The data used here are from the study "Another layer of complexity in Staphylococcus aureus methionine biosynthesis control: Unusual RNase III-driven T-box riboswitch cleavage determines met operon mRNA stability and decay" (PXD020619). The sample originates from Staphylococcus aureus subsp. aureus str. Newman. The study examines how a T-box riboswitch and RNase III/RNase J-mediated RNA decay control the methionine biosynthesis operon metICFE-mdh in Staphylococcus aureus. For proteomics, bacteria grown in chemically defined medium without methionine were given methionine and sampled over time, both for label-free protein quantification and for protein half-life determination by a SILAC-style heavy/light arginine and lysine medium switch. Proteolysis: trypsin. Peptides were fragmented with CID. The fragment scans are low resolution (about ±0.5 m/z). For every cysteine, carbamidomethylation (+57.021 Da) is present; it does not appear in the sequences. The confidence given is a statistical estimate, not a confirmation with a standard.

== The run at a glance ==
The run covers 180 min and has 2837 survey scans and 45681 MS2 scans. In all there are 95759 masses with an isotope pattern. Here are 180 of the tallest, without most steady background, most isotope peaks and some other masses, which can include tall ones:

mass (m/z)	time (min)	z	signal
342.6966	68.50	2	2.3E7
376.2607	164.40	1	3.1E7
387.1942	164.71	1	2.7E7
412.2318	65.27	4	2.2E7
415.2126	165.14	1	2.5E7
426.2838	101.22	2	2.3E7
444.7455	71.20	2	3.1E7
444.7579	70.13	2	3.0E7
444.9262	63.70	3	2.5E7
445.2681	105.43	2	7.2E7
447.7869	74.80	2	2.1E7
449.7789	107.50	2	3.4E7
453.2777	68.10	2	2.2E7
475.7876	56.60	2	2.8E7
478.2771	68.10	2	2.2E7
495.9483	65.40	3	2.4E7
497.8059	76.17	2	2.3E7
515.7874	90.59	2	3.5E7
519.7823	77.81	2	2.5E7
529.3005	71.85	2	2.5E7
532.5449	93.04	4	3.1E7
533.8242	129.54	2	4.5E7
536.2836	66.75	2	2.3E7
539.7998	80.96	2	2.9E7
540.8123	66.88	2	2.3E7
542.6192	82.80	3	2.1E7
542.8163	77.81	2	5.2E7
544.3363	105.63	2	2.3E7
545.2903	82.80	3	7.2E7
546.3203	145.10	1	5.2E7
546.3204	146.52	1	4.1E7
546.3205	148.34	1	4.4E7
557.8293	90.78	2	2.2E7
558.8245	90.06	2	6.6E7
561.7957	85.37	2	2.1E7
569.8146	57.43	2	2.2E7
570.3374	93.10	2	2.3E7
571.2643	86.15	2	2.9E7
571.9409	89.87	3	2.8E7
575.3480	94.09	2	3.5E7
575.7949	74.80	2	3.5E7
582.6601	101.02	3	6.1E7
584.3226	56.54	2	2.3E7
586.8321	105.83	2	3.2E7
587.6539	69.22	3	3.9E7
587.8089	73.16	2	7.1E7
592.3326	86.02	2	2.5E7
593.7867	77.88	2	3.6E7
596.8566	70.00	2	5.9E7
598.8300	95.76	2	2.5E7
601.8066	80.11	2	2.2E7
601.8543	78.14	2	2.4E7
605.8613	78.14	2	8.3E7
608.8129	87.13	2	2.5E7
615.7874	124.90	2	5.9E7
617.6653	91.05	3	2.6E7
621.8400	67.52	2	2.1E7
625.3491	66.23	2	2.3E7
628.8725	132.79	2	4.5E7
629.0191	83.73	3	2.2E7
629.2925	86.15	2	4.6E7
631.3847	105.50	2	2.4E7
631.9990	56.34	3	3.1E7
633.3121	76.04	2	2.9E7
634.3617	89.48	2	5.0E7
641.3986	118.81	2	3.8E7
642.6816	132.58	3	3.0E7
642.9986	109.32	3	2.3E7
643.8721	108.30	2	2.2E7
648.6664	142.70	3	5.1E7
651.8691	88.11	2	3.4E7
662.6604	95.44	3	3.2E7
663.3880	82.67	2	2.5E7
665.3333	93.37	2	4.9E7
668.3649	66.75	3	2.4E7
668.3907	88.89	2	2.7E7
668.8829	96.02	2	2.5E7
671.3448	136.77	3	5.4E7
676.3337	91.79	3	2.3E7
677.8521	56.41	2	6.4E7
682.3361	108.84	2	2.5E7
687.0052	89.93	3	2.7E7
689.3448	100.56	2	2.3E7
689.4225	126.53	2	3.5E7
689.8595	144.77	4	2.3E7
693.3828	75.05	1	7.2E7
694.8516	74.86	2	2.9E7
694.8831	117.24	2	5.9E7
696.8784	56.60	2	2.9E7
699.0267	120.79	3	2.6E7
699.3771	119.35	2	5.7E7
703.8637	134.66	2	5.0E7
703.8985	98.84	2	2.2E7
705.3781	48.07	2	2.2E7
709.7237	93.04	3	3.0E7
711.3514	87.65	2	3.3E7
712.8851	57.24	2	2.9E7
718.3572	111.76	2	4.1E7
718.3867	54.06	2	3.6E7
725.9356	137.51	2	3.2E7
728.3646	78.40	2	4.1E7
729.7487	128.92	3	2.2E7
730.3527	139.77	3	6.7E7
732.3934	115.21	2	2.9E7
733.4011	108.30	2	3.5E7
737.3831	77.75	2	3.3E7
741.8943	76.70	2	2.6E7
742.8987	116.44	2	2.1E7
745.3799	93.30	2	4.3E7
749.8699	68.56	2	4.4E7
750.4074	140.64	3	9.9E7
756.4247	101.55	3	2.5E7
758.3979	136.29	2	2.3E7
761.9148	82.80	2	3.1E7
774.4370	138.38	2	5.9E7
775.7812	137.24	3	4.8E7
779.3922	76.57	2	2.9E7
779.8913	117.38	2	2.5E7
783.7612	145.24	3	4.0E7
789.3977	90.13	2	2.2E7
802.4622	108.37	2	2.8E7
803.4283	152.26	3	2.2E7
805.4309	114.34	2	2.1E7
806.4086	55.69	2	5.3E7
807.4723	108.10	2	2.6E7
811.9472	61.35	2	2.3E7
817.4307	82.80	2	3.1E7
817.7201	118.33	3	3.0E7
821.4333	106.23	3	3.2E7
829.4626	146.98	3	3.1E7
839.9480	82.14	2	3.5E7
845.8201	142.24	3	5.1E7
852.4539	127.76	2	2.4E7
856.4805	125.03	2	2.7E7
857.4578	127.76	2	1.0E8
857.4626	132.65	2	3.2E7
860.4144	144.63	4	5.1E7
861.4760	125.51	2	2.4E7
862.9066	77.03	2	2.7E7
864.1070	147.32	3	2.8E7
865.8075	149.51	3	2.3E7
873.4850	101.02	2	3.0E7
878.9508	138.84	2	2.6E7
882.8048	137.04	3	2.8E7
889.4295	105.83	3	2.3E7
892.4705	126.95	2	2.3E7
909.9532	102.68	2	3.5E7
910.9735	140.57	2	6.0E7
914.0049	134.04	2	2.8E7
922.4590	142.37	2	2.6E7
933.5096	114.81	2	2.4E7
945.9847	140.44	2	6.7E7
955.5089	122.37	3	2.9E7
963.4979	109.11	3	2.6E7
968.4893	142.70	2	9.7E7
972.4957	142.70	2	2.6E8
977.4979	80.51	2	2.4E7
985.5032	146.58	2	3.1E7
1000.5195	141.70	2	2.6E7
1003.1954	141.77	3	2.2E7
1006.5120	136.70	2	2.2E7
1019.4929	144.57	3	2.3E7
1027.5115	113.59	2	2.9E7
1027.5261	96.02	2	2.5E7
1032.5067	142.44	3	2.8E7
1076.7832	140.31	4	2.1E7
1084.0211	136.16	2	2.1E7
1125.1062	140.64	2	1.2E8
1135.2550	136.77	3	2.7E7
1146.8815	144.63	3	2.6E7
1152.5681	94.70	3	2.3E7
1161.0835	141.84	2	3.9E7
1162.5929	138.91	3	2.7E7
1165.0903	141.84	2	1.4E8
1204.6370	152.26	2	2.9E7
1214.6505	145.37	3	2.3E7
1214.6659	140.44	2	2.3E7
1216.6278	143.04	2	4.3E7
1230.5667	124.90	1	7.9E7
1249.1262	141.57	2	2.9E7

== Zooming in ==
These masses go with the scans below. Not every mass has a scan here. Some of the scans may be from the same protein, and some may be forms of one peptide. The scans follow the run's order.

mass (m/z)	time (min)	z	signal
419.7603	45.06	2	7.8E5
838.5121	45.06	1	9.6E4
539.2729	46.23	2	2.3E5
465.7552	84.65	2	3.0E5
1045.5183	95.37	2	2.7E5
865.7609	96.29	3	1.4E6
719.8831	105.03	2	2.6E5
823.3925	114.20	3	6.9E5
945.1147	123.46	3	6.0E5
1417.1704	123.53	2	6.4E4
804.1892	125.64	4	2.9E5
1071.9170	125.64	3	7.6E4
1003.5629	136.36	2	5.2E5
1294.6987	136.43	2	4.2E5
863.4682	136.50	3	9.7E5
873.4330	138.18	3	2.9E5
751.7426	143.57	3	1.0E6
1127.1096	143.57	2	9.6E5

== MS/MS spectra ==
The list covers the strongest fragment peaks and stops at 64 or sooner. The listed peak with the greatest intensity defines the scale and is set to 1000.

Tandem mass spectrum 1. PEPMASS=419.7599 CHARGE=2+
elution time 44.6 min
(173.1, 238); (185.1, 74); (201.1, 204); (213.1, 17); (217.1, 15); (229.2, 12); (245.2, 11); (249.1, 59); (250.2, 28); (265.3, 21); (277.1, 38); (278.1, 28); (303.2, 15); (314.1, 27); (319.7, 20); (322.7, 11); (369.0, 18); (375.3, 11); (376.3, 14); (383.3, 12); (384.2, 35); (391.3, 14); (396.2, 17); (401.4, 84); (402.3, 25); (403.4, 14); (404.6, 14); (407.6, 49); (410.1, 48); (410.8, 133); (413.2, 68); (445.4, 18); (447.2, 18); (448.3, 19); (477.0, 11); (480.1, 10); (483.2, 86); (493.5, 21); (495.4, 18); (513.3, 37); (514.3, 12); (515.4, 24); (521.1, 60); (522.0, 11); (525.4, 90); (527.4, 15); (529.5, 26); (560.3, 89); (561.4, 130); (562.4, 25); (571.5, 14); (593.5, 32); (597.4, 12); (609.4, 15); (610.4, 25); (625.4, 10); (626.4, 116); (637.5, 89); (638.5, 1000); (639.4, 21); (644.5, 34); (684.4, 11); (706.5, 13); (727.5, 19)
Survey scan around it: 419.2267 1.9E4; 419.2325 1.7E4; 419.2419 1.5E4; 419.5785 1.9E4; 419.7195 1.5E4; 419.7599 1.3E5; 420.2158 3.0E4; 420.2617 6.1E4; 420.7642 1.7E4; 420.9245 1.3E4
Ions assigned: 173.1: a2 | 201.1: b2 | 314.1: b3 | 319.7: y5++ | 410.8: p-H2O++ | 525.4: y4 | 638.5: y5 | 639.4: y5 13C
Ranked matches:
* TVIEQIK(+8) (confidence 0.99)
Protein: Thymidylate synthase (thyA, A6QGX8)

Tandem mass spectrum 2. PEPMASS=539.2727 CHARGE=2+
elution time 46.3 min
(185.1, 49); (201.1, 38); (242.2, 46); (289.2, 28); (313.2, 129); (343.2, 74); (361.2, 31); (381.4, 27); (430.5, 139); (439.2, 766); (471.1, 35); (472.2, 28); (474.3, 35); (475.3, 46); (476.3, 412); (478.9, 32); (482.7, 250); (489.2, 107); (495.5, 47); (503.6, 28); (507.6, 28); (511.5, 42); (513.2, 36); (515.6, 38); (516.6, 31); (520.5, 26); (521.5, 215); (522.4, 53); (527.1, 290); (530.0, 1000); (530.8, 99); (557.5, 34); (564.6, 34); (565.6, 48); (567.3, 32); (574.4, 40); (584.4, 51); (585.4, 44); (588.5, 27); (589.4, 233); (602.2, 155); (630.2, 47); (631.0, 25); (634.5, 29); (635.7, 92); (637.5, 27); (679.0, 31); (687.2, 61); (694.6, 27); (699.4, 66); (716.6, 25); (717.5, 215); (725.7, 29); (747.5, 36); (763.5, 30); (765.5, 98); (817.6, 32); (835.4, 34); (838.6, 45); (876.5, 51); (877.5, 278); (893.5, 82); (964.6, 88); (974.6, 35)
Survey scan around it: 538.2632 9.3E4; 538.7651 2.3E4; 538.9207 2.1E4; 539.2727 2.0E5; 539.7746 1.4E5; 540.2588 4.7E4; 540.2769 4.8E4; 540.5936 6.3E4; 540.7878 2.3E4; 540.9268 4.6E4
Ions assigned: 185.1: y1 | 313.2: y2 | 343.2: b3-H2O | 361.2: b3 | 439.2: y6++ | 476.3: y3 | 482.7: y7++ | 489.2: b4 | 530.0: p-H2O++ | 574.4: a5 | 584.4: b5-H2O | 589.4: y4 | 699.4: y5-H2O | 717.5: y5 | 747.5: b6-H2O | 765.5: b6 | 876.5: b7-NH3 | 877.5: y6 | 893.5: b7 | 964.6: y7
Ranked matches:
* LSCQLYQR(+10) (confidence 0.99)
Protein: Thymidylate synthase (thyA, A6QGX8)

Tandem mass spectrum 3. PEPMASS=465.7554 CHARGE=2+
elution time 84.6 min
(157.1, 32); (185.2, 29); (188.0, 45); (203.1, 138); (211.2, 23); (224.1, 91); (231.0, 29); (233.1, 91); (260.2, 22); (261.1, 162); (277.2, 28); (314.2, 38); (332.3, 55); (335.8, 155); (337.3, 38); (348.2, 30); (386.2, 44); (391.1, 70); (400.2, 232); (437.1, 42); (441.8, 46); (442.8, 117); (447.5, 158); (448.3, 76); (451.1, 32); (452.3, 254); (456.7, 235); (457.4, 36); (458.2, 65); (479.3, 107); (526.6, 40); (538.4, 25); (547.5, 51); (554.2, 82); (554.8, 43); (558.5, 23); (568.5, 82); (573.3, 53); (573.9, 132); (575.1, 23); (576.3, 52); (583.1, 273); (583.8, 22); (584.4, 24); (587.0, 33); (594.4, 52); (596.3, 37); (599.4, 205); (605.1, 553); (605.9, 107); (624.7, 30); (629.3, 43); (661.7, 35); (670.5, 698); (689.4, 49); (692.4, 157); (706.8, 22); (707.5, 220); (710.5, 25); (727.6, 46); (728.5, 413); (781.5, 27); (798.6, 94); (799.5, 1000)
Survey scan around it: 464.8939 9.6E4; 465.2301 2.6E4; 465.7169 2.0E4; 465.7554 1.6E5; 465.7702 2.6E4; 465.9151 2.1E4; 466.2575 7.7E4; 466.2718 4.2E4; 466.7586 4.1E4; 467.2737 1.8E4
Ions assigned: 185.2: y2-H2O | 203.1: y2 | 224.1: b2 | 314.2: y3-H2O | 332.3: y3 | 337.3: b3 | 452.3: b4 | 456.7: p-H2O++ | 479.3: y4 | 576.3: y5-H2O | 594.4: y5 | 599.4: b5 | 689.4: y6-H2O | 707.5: y6 | 710.5: b6-H2O | 728.5: b6 | 781.5: b7-H2O | 799.5: b7
Ranked matches:
* SK(+8)LDFEAL (confidence 0.99)
Protein: Dihydrofolate synthase/folylpolyglutamate synthase (folC, A0A0H3KD82)

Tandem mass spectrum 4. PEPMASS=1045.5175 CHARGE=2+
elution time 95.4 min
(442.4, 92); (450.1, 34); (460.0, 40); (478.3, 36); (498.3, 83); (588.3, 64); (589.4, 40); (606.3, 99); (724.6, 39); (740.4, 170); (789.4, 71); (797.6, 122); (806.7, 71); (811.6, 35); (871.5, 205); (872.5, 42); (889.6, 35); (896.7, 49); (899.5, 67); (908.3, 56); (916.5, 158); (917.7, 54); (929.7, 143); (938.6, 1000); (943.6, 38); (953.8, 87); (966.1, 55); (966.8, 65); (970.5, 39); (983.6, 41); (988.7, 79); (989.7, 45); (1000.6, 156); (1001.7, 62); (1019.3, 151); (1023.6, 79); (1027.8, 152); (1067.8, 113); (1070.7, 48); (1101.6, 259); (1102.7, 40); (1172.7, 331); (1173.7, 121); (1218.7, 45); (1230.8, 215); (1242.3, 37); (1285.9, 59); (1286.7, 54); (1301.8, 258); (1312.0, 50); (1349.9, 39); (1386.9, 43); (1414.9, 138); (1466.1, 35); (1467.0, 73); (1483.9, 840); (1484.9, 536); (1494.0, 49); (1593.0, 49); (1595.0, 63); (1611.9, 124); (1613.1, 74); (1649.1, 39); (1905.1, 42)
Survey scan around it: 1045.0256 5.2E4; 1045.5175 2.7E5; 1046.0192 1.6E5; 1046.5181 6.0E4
Ions assigned: 498.3: y5 | 789.4: b7 | 929.7: y17-H2O++ | 938.6: y17++ | 953.8: y9 | 1023.6: b9 | 1067.8: y10 | 1230.8: y11 | 1301.8: y12 | 1414.9: y13 | 1494.0: b13 | 1593.0: b14
Ranked matches:
* DVPNSYIAYNDQIVAANSK(+8) (confidence 0.99)
Protein: ABC transporter, substrate-binding protein (NWMN_0173, A0A0H3KDN6)

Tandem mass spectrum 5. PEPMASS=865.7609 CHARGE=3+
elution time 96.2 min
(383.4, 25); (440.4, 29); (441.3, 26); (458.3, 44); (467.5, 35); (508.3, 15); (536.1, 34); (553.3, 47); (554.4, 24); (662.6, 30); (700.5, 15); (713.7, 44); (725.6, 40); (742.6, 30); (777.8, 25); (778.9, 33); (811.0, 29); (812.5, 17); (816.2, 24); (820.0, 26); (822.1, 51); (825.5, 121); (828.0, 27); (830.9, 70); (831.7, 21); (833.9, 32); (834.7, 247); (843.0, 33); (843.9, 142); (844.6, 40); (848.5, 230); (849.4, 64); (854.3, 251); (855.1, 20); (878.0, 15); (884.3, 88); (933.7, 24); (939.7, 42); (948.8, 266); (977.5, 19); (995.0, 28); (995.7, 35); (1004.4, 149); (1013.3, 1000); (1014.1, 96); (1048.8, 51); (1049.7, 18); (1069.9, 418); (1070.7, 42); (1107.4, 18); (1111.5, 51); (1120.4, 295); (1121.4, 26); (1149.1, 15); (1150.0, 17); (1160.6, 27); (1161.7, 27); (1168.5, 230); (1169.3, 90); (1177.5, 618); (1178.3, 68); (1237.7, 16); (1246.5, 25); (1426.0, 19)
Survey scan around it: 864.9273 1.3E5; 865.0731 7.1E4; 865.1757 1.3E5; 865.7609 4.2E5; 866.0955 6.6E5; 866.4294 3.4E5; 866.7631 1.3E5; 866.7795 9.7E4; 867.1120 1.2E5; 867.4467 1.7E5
Ions assigned: 383.4: y3 | 458.3: b4 | 467.5: y8++ | 553.3: b5-H2O | 725.6: y6 | 825.5: y14-H2O++ | 834.7: y14++ | 884.3: y15++ | 948.8: y16++ | 1004.4: y17-H2O++ or y17-NH3++ | 1013.3: y17++ | 1069.9: y18++ | 1120.4: y19++ | 1168.5: y20-H2O++ or y20-NH3++ | 1177.5: y20++
Ranked matches:
* NQNTIEEVNQTYIDAHNIDVVR(+10) (confidence 0.99)
Protein: Lipoate--protein ligase 1 (SAV1028, A0A0H3JR16)

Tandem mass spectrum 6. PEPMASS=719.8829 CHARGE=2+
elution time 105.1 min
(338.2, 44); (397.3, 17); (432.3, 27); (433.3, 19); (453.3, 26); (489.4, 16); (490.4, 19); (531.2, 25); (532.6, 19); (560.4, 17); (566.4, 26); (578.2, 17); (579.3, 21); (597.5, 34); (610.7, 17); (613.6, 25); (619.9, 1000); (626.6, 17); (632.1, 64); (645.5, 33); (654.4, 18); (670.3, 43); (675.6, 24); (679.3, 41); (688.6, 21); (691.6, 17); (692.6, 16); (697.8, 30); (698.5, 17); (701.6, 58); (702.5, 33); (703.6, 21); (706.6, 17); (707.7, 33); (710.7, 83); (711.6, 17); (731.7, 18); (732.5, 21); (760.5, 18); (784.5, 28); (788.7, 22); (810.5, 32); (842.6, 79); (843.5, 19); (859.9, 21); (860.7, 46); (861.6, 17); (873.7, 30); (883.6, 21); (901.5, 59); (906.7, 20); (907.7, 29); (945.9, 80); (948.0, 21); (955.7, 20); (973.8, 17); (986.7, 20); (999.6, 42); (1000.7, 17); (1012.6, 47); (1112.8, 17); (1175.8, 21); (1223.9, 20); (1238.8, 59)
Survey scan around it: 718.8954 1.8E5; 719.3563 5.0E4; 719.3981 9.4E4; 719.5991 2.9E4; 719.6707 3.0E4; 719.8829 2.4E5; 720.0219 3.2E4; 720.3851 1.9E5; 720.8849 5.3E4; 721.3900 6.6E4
Ions assigned: 338.2: y2 | 453.3: y3 | 566.4: y4 | 579.3: b6-H2O | 597.5: b6 | 619.9: y10++ | 710.7: p-H2O++ | 732.5: a7 | 842.6: y6 | 843.5: y6 13C | 873.7: b8 | 955.7: y7 | 1012.6: y8 | 1238.8: y10
Ranked matches:
* VTPEGIYLIDYR (confidence 0.99)
Protein: ABC transporter, substrate-binding protein (NWMN_0173, A0A0H3KDN6)

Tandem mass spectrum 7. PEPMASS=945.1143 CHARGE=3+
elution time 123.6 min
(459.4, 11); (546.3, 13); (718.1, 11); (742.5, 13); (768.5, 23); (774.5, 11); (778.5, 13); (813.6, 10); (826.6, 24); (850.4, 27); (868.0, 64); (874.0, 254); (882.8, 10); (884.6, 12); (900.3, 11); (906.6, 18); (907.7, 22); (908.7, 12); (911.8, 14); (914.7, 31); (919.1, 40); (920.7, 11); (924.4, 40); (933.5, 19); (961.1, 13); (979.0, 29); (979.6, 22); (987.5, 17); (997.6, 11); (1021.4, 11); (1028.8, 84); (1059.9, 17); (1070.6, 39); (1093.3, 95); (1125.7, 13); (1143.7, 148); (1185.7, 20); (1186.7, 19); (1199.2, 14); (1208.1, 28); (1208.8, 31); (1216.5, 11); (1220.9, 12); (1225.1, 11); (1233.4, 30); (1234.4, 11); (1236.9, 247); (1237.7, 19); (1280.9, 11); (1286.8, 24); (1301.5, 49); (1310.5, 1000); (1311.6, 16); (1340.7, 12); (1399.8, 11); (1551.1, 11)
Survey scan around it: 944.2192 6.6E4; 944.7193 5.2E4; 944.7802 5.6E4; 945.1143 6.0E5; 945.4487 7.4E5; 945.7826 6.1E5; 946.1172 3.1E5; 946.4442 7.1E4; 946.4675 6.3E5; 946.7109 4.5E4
Ions assigned: 768.5: y12++ | 826.6: y6 | 850.4: y13++ | 914.7: y14++ | 924.4: y7-NH3 | 979.0: y15++ | 1028.8: y16++ | 1070.6: y8 | 1093.3: y17++ | 1143.7: y18++ | 1185.7: y9 | 1208.1: y19++ | 1236.9: y20++ | 1286.8: y10 | 1310.5: y21++
Ranked matches:
* TIFGETEVEEYK(+8)LTDEDWENIEK(+8) (confidence 0.99)
Protein: Lipoate--protein ligase 1 (SAV1028, A0A0H3JR16)

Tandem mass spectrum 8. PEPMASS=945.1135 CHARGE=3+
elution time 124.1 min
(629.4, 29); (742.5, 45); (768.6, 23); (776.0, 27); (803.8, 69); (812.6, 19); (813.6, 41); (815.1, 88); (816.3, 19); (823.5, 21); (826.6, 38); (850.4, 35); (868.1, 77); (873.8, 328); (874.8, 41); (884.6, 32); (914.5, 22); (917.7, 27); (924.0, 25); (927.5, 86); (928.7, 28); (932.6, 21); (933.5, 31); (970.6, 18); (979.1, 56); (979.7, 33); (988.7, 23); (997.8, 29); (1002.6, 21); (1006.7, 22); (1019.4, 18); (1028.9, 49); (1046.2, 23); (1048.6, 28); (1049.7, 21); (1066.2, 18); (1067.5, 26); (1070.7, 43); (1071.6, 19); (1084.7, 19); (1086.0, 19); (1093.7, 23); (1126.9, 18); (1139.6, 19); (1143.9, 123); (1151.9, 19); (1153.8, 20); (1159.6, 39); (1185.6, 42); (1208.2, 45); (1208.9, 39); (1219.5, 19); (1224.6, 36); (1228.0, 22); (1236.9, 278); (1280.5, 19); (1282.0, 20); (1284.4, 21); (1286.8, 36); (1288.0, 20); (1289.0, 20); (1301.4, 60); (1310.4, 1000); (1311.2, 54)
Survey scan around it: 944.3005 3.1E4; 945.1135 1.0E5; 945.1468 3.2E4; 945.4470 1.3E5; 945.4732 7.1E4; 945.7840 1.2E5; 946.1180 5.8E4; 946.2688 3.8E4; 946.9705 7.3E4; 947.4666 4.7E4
The same precursor as scan 7. The peaks in common include scan 7's y10, y12++, y15++, y16++, y18++, y19++, y20++ and y21++.
Ions assigned: 768.6: y12++ | 826.6: y6 | 873.8: y21+++ or b15-H2O++ | 979.1: y15++ | 1006.7: b9 | 1028.9: y16++ | 1070.7: y8 | 1071.6: y8 13C | 1143.9: y18++ | 1185.6: y9 | 1208.2: y19++ | 1236.9: y20++ | 1286.8: y10 | 1310.4: y21++
Ranked matches:
* TIFGETEVEEYK(+8)LTDEDWENIEK(+8) (confidence 0.99)
Protein: Lipoate--protein ligase 1 (SAV1028, A0A0H3JR16)

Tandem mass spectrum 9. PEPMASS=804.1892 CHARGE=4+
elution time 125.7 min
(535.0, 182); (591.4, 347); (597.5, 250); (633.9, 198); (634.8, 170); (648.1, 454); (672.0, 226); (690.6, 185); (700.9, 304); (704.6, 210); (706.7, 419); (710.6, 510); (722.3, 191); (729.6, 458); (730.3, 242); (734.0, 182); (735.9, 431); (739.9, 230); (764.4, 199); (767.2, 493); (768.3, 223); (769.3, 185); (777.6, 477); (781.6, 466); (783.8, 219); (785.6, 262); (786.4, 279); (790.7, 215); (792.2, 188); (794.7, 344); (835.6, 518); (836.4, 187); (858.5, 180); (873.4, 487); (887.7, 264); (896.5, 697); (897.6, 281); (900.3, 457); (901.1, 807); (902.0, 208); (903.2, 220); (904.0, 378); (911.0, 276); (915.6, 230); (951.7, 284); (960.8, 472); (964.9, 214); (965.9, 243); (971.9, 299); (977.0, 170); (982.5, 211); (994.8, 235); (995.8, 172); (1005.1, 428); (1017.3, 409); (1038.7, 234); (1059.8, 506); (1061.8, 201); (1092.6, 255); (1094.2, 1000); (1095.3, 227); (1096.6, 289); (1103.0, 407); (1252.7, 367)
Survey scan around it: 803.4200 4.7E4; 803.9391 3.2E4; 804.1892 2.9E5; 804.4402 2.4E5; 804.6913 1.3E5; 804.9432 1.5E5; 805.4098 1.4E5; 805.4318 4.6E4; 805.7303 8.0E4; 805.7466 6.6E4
Ions assigned: 535.0: b9++ | 597.5: y5 | 648.1: b11++ | 704.6: b12++ or b6-H2O | 710.6: y6 | 722.3: b6 | 781.6: y7 | 786.4: y22+++ | 790.7: b14++ | 858.5: b7 | 873.4: b24+++ | 896.5: y8 | 897.6: y8 13C | 904.0: y17++ | 951.7: b17++ or y18-H2O++ | 960.8: y18++ | 1017.3: y19++ | 1059.8: b19++ | 1096.6: y10 | 1103.0: b20++ | 1252.7: b23++
Ranked matches:
* IEQVHDK(+8)PLIILDGAHNSESIDALIDTIK(+8) (confidence 0.99)
Protein: Dihydrofolate synthase/folylpolyglutamate synthase (folC, A0A0H3KD82)

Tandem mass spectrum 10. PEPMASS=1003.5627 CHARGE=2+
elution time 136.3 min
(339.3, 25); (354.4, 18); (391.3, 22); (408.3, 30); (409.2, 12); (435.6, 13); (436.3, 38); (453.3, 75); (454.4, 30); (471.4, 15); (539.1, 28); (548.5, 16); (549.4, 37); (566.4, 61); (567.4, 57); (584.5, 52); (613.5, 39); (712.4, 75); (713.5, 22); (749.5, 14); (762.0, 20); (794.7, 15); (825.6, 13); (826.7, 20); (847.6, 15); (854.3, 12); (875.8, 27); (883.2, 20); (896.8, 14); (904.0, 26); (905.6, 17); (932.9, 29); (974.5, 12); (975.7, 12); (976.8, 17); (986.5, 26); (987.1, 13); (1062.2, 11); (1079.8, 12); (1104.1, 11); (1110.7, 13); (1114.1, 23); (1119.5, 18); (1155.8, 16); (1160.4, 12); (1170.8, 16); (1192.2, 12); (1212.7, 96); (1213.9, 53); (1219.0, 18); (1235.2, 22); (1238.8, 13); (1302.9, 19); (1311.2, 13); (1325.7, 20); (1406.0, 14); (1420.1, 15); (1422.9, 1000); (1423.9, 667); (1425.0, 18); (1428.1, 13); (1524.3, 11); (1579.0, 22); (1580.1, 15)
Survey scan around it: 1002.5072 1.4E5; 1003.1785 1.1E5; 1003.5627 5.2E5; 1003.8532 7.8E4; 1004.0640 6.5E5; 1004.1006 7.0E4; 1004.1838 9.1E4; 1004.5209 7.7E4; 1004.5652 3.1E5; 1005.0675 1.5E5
Ions assigned: 566.4: b6-H2O | 584.5: b6 | 613.5: y5 | 1212.7: y11 | 1213.9: y11 13C | 1422.9: y13 | 1423.9: y13 13C | 1579.0: y15 | 1580.1: y15 13C
Ranked matches:
* ISLNGVPISNDAIVELVSR(+10) (confidence 0.99)
Protein: Dihydrofolate synthase/folylpolyglutamate synthase (folC, A0A0H3KD82)

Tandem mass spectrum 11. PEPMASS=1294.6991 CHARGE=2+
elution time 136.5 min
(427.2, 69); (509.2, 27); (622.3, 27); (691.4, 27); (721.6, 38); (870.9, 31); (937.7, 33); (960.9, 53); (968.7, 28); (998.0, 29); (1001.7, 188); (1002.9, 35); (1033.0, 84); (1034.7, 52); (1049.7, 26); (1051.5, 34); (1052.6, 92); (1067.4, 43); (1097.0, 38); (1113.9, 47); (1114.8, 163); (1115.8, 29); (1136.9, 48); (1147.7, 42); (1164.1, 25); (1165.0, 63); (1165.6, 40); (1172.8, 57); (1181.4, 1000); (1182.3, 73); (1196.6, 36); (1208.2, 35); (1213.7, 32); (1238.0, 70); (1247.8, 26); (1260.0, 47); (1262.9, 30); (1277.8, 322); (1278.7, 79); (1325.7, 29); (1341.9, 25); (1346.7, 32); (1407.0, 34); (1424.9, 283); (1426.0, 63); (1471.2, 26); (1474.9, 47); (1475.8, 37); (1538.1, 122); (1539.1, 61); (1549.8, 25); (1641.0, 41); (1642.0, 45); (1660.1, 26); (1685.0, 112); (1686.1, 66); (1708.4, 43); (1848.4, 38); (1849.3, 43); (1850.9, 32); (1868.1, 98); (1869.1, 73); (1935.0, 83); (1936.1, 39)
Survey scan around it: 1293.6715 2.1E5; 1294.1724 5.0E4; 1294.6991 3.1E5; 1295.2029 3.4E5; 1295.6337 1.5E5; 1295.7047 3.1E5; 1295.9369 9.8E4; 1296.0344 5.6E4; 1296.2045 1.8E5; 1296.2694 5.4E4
Ions assigned: 721.6: y7 | 1001.7: y9 | 1033.0: y17++ | 1034.7: b9-NH3 | 1051.5: b9 | 1114.8: y10 | 1115.8: y10 13C | 1147.7: b10-NH3 | 1181.4: y20++ | 1238.0: y21++ | 1260.0: y11-H2O | 1277.8: y11 | 1278.7: y11 13C | 1407.0: y12-H2O | 1424.9: y12 | 1426.0: y12 13C | 1474.9: b12 | 1475.8: b12 13C | 1538.1: y13 | 1539.1: y13 13C | 1685.0: y14 | 1686.1: y14 13C | 1850.9: b15-NH3 | 1868.1: b15 | 1869.1: b15 13C | 1935.0: y16 | 1936.1: y16 13C
Ranked matches:
* NLPAEESYFLFYINR(+10)PSIIVGK(+8) (confidence 0.99)
Protein: Lipoate--protein ligase 1 (SAV1028, A0A0H3JR16)

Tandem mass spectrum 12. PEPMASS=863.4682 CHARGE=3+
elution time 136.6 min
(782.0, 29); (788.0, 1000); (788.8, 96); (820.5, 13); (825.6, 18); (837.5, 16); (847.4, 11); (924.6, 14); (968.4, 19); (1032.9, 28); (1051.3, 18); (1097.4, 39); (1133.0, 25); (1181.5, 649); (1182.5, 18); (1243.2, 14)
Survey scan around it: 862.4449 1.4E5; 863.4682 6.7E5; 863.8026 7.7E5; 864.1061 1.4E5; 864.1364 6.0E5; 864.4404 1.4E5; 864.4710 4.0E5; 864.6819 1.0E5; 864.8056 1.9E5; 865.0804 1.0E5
Ions assigned: 788.0: y20+++ | 1032.9: y17++ | 1097.4: y18++ | 1133.0: y19++ | 1181.5: y20++
Ranked matches:
* NLPAEESYFLFYINR(+10)PSIIVGK(+8) (confidence 0.90)
Protein: Lipoate--protein ligase 1 (SAV1028, A0A0H3JR16)

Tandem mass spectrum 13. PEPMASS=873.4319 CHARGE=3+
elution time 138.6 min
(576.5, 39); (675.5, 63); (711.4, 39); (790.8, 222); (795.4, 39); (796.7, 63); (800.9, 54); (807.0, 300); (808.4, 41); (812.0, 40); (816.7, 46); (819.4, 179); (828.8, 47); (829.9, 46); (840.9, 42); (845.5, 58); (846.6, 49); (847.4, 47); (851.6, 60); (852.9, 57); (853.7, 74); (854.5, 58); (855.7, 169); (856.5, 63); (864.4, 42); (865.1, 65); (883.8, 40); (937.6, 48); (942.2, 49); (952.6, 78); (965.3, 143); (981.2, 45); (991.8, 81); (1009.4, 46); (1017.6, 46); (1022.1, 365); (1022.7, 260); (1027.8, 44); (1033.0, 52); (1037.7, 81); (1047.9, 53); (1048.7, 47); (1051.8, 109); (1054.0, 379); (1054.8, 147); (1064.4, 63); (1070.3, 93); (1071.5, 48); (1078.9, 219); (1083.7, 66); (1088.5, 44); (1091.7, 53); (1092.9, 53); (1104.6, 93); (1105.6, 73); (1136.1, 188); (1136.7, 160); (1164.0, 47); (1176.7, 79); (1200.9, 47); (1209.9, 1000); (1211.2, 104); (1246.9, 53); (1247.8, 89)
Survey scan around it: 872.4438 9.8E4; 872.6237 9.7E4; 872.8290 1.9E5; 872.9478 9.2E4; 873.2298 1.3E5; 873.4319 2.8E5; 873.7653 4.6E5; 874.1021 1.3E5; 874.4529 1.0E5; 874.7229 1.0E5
Ions assigned: 807.0: y20+++ | 819.4: y14++ | 952.6: y8 | 965.3: y16++ or b8-NH3 | 1022.1: y17++ | 1078.9: y18++ | 1136.1: y19++ | 1209.9: y20++
Ranked matches:
* SIFDINYEDLEIVDYESHPAIK(+8) (confidence 0.75)
Protein: Thymidylate synthase (thyA, A6QGX8), if the peptide is right

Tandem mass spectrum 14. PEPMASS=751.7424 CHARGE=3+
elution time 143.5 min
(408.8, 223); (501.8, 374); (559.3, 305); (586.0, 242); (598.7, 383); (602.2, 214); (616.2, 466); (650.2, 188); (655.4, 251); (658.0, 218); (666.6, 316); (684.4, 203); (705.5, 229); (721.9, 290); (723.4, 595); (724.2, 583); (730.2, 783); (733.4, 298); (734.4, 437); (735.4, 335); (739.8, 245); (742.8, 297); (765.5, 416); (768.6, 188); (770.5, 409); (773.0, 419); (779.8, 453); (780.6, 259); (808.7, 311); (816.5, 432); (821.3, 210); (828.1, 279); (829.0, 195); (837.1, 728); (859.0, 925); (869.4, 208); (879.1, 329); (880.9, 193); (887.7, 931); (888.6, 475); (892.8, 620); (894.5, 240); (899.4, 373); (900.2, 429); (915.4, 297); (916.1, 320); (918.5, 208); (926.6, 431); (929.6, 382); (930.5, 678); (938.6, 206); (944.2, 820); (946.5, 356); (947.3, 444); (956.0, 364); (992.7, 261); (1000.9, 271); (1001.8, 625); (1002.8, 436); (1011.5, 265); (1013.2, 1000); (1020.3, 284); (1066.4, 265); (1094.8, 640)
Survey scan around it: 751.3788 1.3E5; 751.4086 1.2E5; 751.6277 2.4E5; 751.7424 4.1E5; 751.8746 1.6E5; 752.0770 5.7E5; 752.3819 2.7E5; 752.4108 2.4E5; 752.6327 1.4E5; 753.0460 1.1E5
Ions assigned: 655.4: b12-H2O++ | 742.8: b14++ | 770.5: y7 | 869.4: y8 | 899.4: b17++ | 926.6: y9 | 938.6: y18++ | 956.0: b18++
Ranked matches:
* FTEPIVQALQSLGVNAELTGR(+10) (confidence 0.70)
Protein: Lipoate--protein ligase 1 (SAV1028, A0A0H3JR16), if the peptide is right

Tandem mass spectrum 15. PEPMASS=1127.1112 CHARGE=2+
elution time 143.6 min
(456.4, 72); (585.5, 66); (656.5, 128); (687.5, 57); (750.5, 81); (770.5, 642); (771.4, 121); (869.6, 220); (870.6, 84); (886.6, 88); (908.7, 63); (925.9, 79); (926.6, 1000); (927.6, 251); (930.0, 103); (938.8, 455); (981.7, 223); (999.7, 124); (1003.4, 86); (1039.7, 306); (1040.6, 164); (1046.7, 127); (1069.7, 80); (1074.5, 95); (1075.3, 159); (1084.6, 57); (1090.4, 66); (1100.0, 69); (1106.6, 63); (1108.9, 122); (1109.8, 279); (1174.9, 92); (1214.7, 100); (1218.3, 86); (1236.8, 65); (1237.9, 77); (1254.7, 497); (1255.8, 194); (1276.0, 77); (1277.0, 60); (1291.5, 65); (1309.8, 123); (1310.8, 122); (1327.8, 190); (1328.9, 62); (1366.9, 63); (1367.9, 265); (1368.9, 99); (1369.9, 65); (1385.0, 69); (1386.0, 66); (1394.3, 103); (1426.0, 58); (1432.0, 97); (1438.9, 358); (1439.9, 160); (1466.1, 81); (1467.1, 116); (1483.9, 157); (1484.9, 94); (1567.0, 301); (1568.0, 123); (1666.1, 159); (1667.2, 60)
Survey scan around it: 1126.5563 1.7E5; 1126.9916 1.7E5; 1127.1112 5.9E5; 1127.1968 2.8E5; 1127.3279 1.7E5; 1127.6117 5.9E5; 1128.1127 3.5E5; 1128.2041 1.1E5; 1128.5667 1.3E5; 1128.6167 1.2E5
Ions assigned: 456.4: y4 | 585.5: y5 | 656.5: y6 | 687.5: b6 | 770.5: y7 | 771.4: y7 13C | 869.6: y8 or b8-NH3 | 886.6: b8 | 908.7: y9-H2O | 926.6: y9 | 927.6: y9 13C | 938.8: y18++ | 981.7: b9-H2O | 999.7: b9 | 1003.4: y19++ | 1039.7: y10 | 1040.6: y10 13C | 1109.8: b10-H2O or y11-NH3 | 1214.7: b11 | 1236.8: y12-H2O | 1237.9: y12-NH3 | 1254.7: y12 | 1255.8: y12 13C | 1309.8: b12-H2O | 1327.8: b12 | 1328.9: b12 13C | 1366.9: b13-H2O | 1367.9: y13 | 1368.9: y13 13C | 1385.0: b13 | 1386.0: b13 13C | 1438.9: y14 | 1439.9: y14 13C | 1483.9: b14 | 1484.9: b14 13C | 1567.0: y15 | 1568.0: y15 13C | 1666.1: y16 | 1667.2: y16 13C
Ranked matches:
* FTEPIVQALQSLGVNAELTGR(+10) (confidence 0.99)
Protein: Lipoate--protein ligase 1 (SAV1028, A0A0H3JR16)

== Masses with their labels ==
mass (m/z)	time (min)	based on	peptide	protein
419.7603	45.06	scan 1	TVIEQIK(+8)	thyA
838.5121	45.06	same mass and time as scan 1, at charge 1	TVIEQIK(+8)	thyA
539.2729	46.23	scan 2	LSCQLYQR(+10)	thyA
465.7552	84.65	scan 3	SK(+8)LDFEAL	folC
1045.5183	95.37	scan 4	DVPNSYIAYNDQIVAANSK(+8)	ABC transporter, substrate-binding protein (A0A0H3KDN6)
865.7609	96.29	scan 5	NQNTIEEVNQTYIDAHNIDVVR(+10)	SAV1028
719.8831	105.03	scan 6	VTPEGIYLIDYR	ABC transporter, substrate-binding protein (A0A0H3KDN6)
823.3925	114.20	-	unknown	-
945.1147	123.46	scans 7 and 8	TIFGETEVEEYK(+8)LTDEDWENIEK(+8)	SAV1028
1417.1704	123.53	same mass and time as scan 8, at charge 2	TIFGETEVEEYK(+8)LTDEDWENIEK(+8)	SAV1028
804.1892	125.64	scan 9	IEQVHDK(+8)PLIILDGAHNSESIDALIDTIK(+8)	folC
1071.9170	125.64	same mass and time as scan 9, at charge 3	IEQVHDK(+8)PLIILDGAHNSESIDALIDTIK(+8)	folC
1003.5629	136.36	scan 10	ISLNGVPISNDAIVELVSR(+10)	folC
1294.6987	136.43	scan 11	NLPAEESYFLFYINR(+10)PSIIVGK(+8)	SAV1028
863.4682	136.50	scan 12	NLPAEESYFLFYINR(+10)PSIIVGK(+8)	SAV1028
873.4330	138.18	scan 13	SIFDINYEDLEIVDYESHPAIK(+8) (uncertain)	thyA, if the peptide is right
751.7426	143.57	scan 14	FTEPIVQALQSLGVNAELTGR(+10) (uncertain)	SAV1028, if the peptide is right
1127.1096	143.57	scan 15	FTEPIVQALQSLGVNAELTGR(+10)	SAV1028

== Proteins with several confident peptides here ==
- Scans 1 and 2: 2 peptides of Thymidylate synthase (thyA, A6QGX8). These scans cover residues 169-175 and 214-221 of its 318 residues. Scan 13 may belong here too.
- Scans 3, 9 and 10: 3 peptides of Dihydrofolate synthase/folylpolyglutamate synthase (folC, A0A0H3KD82). These scans cover residues 83-101, 297-325 and 416-423 of its 423 residues.
- Scans 4 and 6: 2 peptides of ABC transporter, substrate-binding protein (NWMN_0173, A0A0H3KDN6). These scans cover residues 451-469 and 475-486 of its 491 residues.
- Scans 5, 7, 8, 11, 12 and 15: 4 peptides of Lipoate--protein ligase 1 (SAV1028, A0A0H3JR16). These scans cover residues 25-68, 102-122 and 205-227 of its 328 residues. Scan 14 may belong here too.